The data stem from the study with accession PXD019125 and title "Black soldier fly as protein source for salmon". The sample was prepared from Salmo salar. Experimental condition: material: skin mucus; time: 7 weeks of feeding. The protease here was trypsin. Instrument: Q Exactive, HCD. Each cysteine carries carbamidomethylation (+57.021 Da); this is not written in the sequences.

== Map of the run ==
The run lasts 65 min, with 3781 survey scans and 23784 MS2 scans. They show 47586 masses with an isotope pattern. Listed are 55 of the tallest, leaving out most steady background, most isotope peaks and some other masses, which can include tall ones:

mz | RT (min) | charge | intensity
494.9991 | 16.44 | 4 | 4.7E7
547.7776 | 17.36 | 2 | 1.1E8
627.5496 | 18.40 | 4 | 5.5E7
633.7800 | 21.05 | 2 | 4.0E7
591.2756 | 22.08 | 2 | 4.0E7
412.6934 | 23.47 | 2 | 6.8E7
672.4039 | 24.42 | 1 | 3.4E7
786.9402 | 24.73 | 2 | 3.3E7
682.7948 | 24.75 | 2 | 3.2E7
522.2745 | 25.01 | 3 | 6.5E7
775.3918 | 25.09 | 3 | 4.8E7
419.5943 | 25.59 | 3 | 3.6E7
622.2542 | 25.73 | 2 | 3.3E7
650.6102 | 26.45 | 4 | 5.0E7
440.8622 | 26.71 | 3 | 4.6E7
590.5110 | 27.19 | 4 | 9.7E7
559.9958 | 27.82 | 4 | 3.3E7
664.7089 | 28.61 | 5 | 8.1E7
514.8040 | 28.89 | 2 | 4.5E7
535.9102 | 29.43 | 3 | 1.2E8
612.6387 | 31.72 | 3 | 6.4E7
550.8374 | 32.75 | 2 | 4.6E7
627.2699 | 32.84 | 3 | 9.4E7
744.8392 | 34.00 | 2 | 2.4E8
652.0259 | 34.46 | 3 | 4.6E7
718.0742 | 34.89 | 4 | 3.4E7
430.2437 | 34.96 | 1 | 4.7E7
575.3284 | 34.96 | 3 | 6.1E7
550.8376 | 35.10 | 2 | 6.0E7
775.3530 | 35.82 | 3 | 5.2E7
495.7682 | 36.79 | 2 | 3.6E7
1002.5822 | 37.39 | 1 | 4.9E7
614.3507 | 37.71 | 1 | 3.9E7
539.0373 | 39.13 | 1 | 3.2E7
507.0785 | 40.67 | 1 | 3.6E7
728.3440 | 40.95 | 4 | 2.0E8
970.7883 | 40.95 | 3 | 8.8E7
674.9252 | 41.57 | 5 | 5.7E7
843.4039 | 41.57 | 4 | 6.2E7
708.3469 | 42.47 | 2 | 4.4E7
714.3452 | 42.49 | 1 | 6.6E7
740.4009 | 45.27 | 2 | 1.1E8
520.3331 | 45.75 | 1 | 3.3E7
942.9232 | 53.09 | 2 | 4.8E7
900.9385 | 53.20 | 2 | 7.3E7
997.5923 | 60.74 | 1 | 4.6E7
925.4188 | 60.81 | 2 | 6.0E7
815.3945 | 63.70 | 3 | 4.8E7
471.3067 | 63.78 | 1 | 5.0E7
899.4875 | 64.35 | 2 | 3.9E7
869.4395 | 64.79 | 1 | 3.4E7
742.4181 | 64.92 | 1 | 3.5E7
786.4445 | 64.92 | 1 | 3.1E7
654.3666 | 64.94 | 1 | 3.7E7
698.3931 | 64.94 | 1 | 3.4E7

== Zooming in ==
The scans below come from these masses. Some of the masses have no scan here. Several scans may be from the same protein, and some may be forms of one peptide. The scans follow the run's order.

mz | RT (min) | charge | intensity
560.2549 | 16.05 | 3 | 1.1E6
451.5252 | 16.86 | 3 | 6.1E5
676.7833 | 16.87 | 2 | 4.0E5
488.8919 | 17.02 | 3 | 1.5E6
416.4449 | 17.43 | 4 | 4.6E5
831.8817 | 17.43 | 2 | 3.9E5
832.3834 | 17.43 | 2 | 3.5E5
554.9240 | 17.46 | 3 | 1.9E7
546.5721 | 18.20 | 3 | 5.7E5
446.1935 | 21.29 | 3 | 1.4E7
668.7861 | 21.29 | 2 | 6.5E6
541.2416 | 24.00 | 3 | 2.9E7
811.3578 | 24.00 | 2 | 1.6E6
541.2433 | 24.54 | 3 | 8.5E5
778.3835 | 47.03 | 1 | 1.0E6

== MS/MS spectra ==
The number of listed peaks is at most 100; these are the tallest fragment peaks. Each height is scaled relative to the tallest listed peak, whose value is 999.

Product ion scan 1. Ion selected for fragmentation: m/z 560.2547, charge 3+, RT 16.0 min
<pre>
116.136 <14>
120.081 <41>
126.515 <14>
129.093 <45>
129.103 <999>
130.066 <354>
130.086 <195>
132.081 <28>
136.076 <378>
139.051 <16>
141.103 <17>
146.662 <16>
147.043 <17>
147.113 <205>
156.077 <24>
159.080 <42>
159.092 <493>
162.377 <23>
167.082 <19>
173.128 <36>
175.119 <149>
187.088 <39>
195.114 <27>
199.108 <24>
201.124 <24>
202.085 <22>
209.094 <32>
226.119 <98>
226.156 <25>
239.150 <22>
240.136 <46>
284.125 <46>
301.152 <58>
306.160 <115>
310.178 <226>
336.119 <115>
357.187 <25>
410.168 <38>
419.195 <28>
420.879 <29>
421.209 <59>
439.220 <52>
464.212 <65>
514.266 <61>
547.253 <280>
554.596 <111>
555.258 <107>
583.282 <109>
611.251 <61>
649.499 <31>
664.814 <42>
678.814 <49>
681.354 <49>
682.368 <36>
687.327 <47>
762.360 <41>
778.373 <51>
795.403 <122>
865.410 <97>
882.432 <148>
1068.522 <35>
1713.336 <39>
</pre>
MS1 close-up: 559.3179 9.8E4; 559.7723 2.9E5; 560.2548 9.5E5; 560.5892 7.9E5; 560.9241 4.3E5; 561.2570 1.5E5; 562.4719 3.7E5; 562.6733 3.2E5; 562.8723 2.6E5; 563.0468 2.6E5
Rank 1: KGDYM[Oxidation]WSNNKEYK
P(correct): 99%
Marked peaks: {"y_1+": 147.113, "y_2+": 310.178, "y_3+": 439.220, "y_5+": 681.354, "y_6+": 795.403, "y_7+": 882.432, "y_8+": 1068.522, "b_3+": 301.152, "b_4+": 464.212, "b_5+": 611.251, "y_1-H2O+": 129.103, "y_1-NH3+": 130.086, "y_3-H2O+": 421.209, "y_6-NH3+": 778.373, "y_7-NH3+": 865.410, "b_3-NH3+": 284.125, "b_5-CH4SO+": 547.253, "GDY internal": 336.119, "NNK internal": 357.187, "imm Y": 136.076, "imm W": 159.092}

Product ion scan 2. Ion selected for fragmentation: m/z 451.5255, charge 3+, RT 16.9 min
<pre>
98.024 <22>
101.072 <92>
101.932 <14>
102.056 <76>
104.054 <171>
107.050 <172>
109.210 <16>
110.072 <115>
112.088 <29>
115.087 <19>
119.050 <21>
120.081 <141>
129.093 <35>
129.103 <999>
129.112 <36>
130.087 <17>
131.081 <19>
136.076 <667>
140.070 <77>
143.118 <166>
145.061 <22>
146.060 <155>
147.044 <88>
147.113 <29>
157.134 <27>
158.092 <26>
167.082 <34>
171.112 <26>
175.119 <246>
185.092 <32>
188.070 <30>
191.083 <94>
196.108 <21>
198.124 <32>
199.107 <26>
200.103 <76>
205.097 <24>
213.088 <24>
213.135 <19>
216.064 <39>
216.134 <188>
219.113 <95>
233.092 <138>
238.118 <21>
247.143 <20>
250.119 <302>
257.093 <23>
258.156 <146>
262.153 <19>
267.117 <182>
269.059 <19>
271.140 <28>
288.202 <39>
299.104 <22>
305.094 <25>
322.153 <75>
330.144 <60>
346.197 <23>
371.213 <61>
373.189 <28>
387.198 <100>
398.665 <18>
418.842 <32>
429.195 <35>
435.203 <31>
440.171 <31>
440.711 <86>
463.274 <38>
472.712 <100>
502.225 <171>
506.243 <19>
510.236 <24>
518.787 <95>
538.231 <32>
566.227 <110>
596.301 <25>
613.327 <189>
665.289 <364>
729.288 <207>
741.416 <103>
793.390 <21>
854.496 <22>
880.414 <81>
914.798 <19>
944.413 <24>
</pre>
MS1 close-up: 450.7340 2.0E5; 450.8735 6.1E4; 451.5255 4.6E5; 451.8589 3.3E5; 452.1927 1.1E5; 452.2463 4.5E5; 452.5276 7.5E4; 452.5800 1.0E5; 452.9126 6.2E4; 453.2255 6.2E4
Rank 1: NYMSKYDEM[Oxidation]R
P(correct): 99%
Marked peaks: {"y_1+": 175.119, "y_2+": 322.153, "y_4+": 566.227, "y_5+": 729.288, "y_6++": 429.195, "y_7+": 944.413, "y_7++": 472.712, "y_8++": 538.231, "y_1-NH3+": 158.092, "y_2-CH4SO+": 258.156, "y_3-CH4SO+": 387.198, "y_4-CH4SO+": 502.225, "y_5-CH4SO+": 665.289, "y_7-CH4SO+": 880.414, "y_7-CH4SO++": 440.711, "a_2+": 250.119, "YMSK internal": 510.236, "imm E": 102.056, "imm M": 104.054, "imm R-NH3": 112.088, "imm R": 129.112, "imm Y": 136.076}

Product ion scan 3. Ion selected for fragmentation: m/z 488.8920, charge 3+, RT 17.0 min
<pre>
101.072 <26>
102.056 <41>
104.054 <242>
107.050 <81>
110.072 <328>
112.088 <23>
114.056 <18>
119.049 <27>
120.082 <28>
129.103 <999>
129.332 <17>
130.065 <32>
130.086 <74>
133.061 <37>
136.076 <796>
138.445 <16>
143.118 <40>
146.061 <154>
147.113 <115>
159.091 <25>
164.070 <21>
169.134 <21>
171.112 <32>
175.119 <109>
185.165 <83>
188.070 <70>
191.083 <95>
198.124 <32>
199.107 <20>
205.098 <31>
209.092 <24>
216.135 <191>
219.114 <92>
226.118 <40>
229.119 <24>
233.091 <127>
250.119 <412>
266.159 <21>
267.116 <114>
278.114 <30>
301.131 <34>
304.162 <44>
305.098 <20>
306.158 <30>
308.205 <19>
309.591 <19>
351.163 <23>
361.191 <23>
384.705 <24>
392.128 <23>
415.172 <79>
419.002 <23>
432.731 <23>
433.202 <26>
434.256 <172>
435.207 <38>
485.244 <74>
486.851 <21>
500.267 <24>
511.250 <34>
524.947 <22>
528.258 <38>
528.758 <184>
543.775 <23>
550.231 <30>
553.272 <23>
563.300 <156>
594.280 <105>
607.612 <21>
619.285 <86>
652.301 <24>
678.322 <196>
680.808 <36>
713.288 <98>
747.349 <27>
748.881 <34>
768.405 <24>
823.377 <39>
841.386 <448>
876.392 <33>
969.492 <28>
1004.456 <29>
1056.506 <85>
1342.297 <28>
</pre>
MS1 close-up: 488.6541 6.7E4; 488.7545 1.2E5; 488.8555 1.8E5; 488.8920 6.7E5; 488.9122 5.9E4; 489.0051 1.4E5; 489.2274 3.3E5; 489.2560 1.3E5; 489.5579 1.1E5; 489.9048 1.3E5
Against scan 2, this peptide measures about 112.10 Da heavier. Moved by the same mass, divided by the ion's charge: scan 2's y_2+ to 434.256 (y_3+ here), y_4+ to 678.322 (y_5+ here), y_5+ to 841.386 (y_6+ here), y_6++ to 485.244 (y_7++ here), y_7+ to 1056.506 (y_8+ here).
Rank 1: NYMSKYDEMRK
P(correct): 99%
Marked peaks: {"y_1+": 147.113, "y_3+": 434.256, "y_4+": 563.300, "y_5+": 678.322, "y_6+": 841.386, "y_7+": 969.492, "y_7++": 485.244, "y_8+": 1056.506, "y_8++": 528.758, "y_9++": 594.280, "b_2+": 278.114, "y_1-H2O+": 129.103, "y_1-NH3+": 130.086, "y_6-H2O+": 823.377, "b_3-NH3+": 392.128, "a_2+": 250.119, "SK-H2O internal": 198.124, "SK internal": 216.135, "imm E": 102.056, "imm M": 104.054, "imm R-NH3": 112.088, "imm Y": 136.076}

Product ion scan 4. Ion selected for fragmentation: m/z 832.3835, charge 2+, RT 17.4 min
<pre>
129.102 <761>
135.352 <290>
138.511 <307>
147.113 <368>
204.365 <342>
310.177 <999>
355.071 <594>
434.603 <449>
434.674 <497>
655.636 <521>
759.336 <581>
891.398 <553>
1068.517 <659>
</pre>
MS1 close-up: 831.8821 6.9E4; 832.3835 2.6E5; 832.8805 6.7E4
Rank 1: KGDYMWSNNKEYK via the M+1 peak
P(correct): 90%
Marked peaks: {"y_1+": 147.113, "y_2+": 310.177, "y_8+": 1068.517, "y_1-H2O+": 129.102, "y_12-NH3++": 759.336}

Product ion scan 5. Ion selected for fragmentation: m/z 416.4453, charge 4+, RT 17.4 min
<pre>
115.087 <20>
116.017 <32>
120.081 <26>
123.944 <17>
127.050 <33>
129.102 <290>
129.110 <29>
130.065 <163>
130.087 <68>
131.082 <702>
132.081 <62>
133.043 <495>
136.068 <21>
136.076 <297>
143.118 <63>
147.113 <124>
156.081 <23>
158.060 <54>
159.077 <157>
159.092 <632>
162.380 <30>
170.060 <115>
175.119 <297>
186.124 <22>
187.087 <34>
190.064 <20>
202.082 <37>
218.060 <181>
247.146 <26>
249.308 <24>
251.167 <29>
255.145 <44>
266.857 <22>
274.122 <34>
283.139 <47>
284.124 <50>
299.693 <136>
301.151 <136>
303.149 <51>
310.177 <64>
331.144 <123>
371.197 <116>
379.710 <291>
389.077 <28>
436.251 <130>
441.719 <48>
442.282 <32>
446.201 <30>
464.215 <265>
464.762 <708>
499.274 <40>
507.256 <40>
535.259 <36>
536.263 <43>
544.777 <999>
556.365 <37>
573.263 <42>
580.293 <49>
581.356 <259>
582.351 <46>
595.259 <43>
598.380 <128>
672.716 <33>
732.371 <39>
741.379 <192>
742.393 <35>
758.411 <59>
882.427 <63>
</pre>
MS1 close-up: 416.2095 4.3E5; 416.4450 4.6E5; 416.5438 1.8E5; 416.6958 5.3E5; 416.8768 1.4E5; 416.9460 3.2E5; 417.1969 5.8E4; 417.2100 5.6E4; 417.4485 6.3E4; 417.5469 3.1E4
Against scan 1, this peptide measures about 15.99 Da lighter. Recurring here: scan 1's b_3+, b_4+, y_1+, y_2+ and y_7+. Moved by the same mass: that scan's b_5+ to 595.259.
Rank 1: KGDYMWSNNKEYK
P(correct): 99%
Marked peaks: {"y_1+": 147.113, "y_2+": 310.177, "y_7+": 882.427, "y_7++": 441.719, "b_2+": 186.124, "b_3+": 301.151, "b_4+": 464.215, "b_5+": 595.259, "y_1-H2O+": 129.102, "y_1-NH3+": 130.087, "b_3-H2O+": 283.139, "b_3-NH3+": 284.124, "b_4-H2O+": 446.201, "imm Y": 136.076, "imm W": 159.092}

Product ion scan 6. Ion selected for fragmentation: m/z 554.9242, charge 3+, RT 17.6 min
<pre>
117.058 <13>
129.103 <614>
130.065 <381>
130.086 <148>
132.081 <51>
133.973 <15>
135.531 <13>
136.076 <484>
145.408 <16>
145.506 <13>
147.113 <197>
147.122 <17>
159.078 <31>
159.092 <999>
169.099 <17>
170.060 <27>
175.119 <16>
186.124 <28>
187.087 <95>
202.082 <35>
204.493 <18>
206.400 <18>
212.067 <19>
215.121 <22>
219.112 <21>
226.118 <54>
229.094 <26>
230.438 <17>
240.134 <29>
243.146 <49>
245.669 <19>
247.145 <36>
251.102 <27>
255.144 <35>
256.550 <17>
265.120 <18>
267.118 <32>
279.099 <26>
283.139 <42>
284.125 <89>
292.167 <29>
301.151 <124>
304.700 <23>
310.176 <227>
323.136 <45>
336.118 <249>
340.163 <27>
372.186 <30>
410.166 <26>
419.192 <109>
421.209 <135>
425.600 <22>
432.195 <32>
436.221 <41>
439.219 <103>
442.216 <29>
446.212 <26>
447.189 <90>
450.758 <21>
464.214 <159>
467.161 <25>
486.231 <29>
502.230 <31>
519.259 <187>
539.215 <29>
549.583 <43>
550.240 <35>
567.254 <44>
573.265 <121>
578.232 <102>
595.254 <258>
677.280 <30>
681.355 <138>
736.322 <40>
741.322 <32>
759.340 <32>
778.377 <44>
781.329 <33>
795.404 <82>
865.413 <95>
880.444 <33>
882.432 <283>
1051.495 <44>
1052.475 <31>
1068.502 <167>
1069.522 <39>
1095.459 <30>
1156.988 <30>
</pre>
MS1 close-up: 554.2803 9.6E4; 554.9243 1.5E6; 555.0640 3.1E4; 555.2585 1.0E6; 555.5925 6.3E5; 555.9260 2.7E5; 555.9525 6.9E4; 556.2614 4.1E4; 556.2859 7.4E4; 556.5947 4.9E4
The same neutral mass as scan 5, at another charge and at about the same time. The peaks in common include scan 5's b_2+, b_3+, b_4+, b_5+, y_1+, y_2+ and y_7+.
Rank 1: KGDYMWSNNKEYK
P(correct): 99%
Marked peaks: {"y_1+": 147.113, "y_2+": 310.176, "y_3+": 439.219, "y_5+": 681.355, "y_6+": 795.404, "y_7+": 882.432, "y_8+": 1068.502, "b_2+": 186.124, "b_3+": 301.151, "b_4+": 464.214, "b_5+": 595.254, "b_6+": 781.329, "y_1-H2O+": 129.103, "y_1-NH3+": 130.086, "y_2-H2O+": 292.167, "y_3-H2O+": 421.209, "y_6-NH3+": 778.377, "y_7-NH3+": 865.413, "y_8-NH3+": 1051.495, "b_2-NH3+": 169.099, "b_3-H2O+": 283.139, "b_3-NH3+": 284.125, "b_4-NH3+": 447.189, "b_5-NH3+": 578.232, "a_4+": 436.221, "SN internal": 202.082, "NN internal": 229.094, "NK internal": 243.146, "DY-CO internal": 251.102, "DY internal": 279.099, "GDY internal": 336.118, "NKE internal": 372.186, "GDYM internal": 467.161, "NNKE internal": 486.231, "imm Y": 136.076, "imm W": 159.092}

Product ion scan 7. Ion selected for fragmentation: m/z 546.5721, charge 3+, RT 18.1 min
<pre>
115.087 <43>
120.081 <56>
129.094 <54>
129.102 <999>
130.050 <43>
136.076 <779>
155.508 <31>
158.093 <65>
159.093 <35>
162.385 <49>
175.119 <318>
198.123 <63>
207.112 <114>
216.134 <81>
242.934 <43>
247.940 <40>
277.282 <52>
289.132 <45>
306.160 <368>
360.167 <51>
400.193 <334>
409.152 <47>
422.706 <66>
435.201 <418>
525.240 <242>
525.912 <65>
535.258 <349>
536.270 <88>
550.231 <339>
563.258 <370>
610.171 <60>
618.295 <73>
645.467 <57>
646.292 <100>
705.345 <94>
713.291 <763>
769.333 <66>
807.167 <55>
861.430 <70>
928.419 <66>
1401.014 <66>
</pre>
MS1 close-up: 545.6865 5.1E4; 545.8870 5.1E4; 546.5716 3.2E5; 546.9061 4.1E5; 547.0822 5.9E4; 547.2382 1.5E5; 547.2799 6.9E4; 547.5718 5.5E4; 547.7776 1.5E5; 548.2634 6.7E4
Rank 1: [Acetyl]-SRNYM[Oxidation]SKYDEMR
P(correct): 99%
Marked peaks: {"y_1+": 175.119, "y_2+": 306.160, "y_3+": 435.201, "y_4+": 550.231, "y_5+": 713.291, "y_7+": 928.419, "b_1+": 130.050, "b_3+": 400.193, "b_4+": 563.258, "y_1-NH3+": 158.093, "y_2-NH3+": 289.132, "b_5-CH4SO+": 646.292, "a_4+": 535.258, "p-CH4SO+++": 525.240, "SK-H2O internal": 198.123, "SK internal": 216.134, "imm Y": 136.076}

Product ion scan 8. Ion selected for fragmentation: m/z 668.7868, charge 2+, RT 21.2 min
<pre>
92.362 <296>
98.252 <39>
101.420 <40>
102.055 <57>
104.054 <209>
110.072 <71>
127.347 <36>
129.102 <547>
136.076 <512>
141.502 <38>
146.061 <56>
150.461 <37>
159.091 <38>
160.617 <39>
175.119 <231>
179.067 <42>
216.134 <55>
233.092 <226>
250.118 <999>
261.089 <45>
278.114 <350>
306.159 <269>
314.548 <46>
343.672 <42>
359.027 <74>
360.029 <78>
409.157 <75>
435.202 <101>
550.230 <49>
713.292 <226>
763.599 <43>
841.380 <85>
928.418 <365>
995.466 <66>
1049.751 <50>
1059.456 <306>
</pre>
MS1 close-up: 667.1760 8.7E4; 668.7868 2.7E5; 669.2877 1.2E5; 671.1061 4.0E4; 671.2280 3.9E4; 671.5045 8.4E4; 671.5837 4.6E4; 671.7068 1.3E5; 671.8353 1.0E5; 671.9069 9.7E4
Relative to scan 2, this peptide measures about 16.00 Da lighter. The peaks in common include that scan's y_1+. Shifted by that mass: that scan's y_2+ to 306.159, y_4+ to 550.230, y_5+ to 713.292, y_7+ to 928.418.
Rank 1: NYMSKYDEMR
P(correct): 99%
Marked peaks: {"y_1+": 175.119, "y_2+": 306.159, "y_3+": 435.202, "y_4+": 550.230, "y_5+": 713.292, "y_6+": 841.380, "y_7+": 928.418, "y_8+": 1059.456, "b_2+": 278.114, "b_3+": 409.157, "b_2-NH3+": 261.089, "a_2+": 250.118, "SK internal": 216.134, "imm E": 102.055, "imm M": 104.054, "imm Y": 136.076}

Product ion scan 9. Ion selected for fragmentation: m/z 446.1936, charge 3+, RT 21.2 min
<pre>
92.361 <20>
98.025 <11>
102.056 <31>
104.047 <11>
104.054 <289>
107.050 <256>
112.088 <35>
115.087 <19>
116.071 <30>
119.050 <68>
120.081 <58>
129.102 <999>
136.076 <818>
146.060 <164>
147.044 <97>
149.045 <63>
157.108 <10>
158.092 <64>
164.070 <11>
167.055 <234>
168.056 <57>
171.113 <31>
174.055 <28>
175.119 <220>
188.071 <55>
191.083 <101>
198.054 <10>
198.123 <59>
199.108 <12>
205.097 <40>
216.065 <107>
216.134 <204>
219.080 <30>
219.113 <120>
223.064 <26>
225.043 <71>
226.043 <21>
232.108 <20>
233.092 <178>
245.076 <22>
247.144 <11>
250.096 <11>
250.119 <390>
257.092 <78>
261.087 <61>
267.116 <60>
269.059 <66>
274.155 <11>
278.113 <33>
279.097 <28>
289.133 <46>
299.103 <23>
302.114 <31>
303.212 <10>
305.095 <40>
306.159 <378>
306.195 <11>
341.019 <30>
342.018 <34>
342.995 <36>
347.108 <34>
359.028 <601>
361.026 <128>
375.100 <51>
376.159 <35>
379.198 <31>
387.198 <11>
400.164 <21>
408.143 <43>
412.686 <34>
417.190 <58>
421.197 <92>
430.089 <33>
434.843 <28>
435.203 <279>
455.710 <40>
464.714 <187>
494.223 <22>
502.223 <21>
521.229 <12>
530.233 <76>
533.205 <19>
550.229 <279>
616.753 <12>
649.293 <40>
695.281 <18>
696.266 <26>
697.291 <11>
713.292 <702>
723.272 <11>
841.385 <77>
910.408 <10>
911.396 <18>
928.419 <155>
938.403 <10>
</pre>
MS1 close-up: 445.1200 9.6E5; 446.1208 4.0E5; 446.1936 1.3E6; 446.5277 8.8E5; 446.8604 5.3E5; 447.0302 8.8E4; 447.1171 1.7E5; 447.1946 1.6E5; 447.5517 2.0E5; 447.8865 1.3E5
Same neutral mass as scan 8, in a different charge state and at about the same time. Shared peaks include that scan's b_2+, y_1+, y_2+, y_3+, y_4+, y_5+, y_6+ and y_7+.
Rank 1: NYMSKYDEMR
P(correct): 99%
Marked peaks: {"y_1+": 175.119, "y_2+": 306.159, "y_3+": 435.203, "y_4+": 550.229, "y_5+": 713.292, "y_6+": 841.385, "y_6++": 421.197, "y_7+": 928.419, "y_7++": 464.714, "y_8++": 530.233, "b_2+": 278.113, "y_1-H2O+": 157.108, "y_1-NH3+": 158.092, "y_2-NH3+": 289.133, "y_3-H2O+": 417.190, "y_4-NH3+": 533.205, "y_5-H2O+": 695.281, "y_5-NH3+": 696.266, "y_6-NH3++": 412.686, "y_7-H2O+": 910.408, "y_7-NH3+": 911.396, "y_7-H2O++": 455.710, "y_8-H2O++": 521.229, "b_2-NH3+": 261.087, "a_2+": 250.119, "SK-H2O internal": 198.123, "SK internal": 216.134, "MS internal": 219.080, "DE internal": 245.076, "YD internal": 279.097, "SKY internal": 379.198, "YDE internal": 408.143, "SKYD internal": 494.223, "imm E": 102.056, "imm M": 104.054, "imm R-NH3": 112.088, "imm Y": 136.076}

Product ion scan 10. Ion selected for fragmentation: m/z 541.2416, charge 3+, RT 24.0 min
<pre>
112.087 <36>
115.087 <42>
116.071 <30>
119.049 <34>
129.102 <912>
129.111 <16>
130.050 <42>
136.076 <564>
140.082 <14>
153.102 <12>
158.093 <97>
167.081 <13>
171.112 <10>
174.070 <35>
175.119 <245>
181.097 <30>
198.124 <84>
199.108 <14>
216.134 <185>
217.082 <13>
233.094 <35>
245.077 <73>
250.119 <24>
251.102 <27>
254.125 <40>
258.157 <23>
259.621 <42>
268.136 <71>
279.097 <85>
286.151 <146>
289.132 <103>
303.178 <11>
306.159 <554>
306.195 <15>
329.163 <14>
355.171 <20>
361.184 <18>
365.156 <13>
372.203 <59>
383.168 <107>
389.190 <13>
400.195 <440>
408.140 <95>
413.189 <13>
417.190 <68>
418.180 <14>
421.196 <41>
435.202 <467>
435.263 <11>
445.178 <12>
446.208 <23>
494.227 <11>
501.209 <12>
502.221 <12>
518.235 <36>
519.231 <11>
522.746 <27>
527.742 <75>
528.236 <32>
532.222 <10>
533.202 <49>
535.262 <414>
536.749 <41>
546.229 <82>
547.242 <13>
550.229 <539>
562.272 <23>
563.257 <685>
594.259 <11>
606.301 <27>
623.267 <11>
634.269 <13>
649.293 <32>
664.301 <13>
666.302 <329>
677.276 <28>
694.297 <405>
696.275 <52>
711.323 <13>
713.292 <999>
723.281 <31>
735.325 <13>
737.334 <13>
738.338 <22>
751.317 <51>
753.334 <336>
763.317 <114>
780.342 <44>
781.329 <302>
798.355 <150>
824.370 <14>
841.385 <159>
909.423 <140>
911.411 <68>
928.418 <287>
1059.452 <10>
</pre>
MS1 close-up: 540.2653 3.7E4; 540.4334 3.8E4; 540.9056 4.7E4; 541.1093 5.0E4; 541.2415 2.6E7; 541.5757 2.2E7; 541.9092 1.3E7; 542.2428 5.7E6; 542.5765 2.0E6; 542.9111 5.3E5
Against scan 7, this peptide measures about 15.99 Da lighter. The peaks in common include scan 7's b_3+, b_4+, y_1+, y_2+, y_3+, y_4+, y_5+ and y_7+.
Rank 1: [Acetyl]-SRNYMSKYDEMR
P(correct): 99%
Marked peaks: {"y_1+": 175.119, "y_2+": 306.159, "y_3+": 435.202, "y_4+": 550.229, "y_5+": 713.292, "y_6+": 841.385, "y_6++": 421.196, "y_7+": 928.418, "y_8+": 1059.452, "b_1+": 130.050, "b_2+": 286.151, "b_3+": 400.195, "b_4+": 563.257, "b_5+": 694.297, "b_6+": 781.329, "b_7+": 909.423, "b_8++": 536.749, "b_9++": 594.259, "y_1-NH3+": 158.093, "y_2-NH3+": 289.132, "y_3-H2O+": 417.190, "y_3-NH3+": 418.180, "y_4-H2O+": 532.222, "y_4-NH3+": 533.202, "b_3-NH3+": 383.168, "b_4-NH3+": 546.229, "b_5-NH3+": 677.276, "b_6-H2O+": 763.317, "b_7-H2O++": 446.208, "b_8-H2O++": 527.742, "b_8-NH3++": 528.236, "a_2+": 258.157, "a_3+": 372.203, "a_4+": 535.262, "a_5+": 666.302, "a_6+": 753.334, "SK-H2O internal": 198.124, "SK internal": 216.134, "DE-CO internal": 217.082, "DE internal": 245.077, "YD-CO internal": 251.102, "YD internal": 279.097, "YDE internal": 408.140, "SKYD internal": 494.227, "imm R-NH3": 112.087, "imm Y": 136.076}

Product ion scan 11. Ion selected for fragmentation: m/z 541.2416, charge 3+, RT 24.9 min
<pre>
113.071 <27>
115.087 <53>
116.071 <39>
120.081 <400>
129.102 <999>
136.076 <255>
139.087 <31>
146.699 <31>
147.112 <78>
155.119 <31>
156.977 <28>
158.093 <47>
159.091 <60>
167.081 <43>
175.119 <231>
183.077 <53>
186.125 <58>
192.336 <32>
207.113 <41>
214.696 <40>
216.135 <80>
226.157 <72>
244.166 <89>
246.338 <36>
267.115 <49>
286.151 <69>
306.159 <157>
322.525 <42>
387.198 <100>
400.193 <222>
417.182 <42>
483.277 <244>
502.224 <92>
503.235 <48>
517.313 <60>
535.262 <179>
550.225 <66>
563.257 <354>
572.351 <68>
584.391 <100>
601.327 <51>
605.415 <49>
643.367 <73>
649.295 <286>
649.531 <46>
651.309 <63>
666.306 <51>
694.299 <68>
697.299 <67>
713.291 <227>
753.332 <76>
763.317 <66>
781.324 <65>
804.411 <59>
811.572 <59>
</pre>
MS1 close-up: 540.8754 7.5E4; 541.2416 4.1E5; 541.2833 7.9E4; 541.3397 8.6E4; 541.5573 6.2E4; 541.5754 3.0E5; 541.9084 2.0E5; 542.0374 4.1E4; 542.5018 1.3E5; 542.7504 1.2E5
The same precursor as scan 10. Shared peaks include that scan's b_3+, b_4+, b_5+, b_6+, y_1+, y_2+, y_4+ and y_5+.
Rank 1: [Acetyl]-SRNYMSKYDEMR
P(correct): 99%
Marked peaks: {"y_1+": 175.119, "y_2+": 306.159, "y_4+": 550.225, "y_5+": 713.291, "b_2+": 286.151, "b_3+": 400.193, "b_4+": 563.257, "b_5+": 694.299, "b_6+": 781.324, "y_1-NH3+": 158.093, "b_6-H2O+": 763.317, "a_4+": 535.262, "a_5+": 666.306, "a_6+": 753.332, "imm Y": 136.076}

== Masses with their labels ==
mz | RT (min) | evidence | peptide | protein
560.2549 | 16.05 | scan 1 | KGDYM[Oxidation]WSNNKEYK | Mannose-specific lectin (A0A1S3QW80)
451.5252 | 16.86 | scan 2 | NYMSKYDEM[Oxidation]R | Mannose-specific lectin (A0A1S3QW80)
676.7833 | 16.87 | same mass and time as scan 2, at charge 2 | NYMSKYDEM[Oxidation]R | Mannose-specific lectin (A0A1S3QW80)
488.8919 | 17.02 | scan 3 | NYMSKYDEMRK | Mannose-specific lectin (A0A1S3QW80)
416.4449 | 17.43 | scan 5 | KGDYMWSNNKEYK | Mannose-specific lectin (A0A1S3QW80)
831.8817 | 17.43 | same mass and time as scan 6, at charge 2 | KGDYMWSNNKEYK | Mannose-specific lectin (A0A1S3QW80)
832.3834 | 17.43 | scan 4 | KGDYMWSNNKEYK via the M+1 peak | Mannose-specific lectin (A0A1S3QW80)
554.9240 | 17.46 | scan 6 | KGDYMWSNNKEYK | Mannose-specific lectin (A0A1S3QW80)
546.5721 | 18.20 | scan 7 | [Acetyl]-SRNYM[Oxidation]SKYDEMR | Mannose-specific lectin (A0A1S3QW80)
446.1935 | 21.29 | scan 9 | NYMSKYDEMR | Mannose-specific lectin (A0A1S3QW80)
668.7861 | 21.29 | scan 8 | NYMSKYDEMR | Mannose-specific lectin (A0A1S3QW80)
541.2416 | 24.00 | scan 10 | [Acetyl]-SRNYMSKYDEMR | Mannose-specific lectin (A0A1S3QW80)
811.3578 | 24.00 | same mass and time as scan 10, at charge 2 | [Acetyl]-SRNYMSKYDEMR | Mannose-specific lectin (A0A1S3QW80)
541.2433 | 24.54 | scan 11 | [Acetyl]-SRNYMSKYDEMR | Mannose-specific lectin (A0A1S3QW80)
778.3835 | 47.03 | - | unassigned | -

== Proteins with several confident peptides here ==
- Scans 1, 2, 3, 4, 5, 6, 7, 8, 9, 10 and 11: 4 peptides of Mannose-specific lectin (LOC106597230, A0A1S3QW80). These scans cover residues 2-26 of its 118 residues.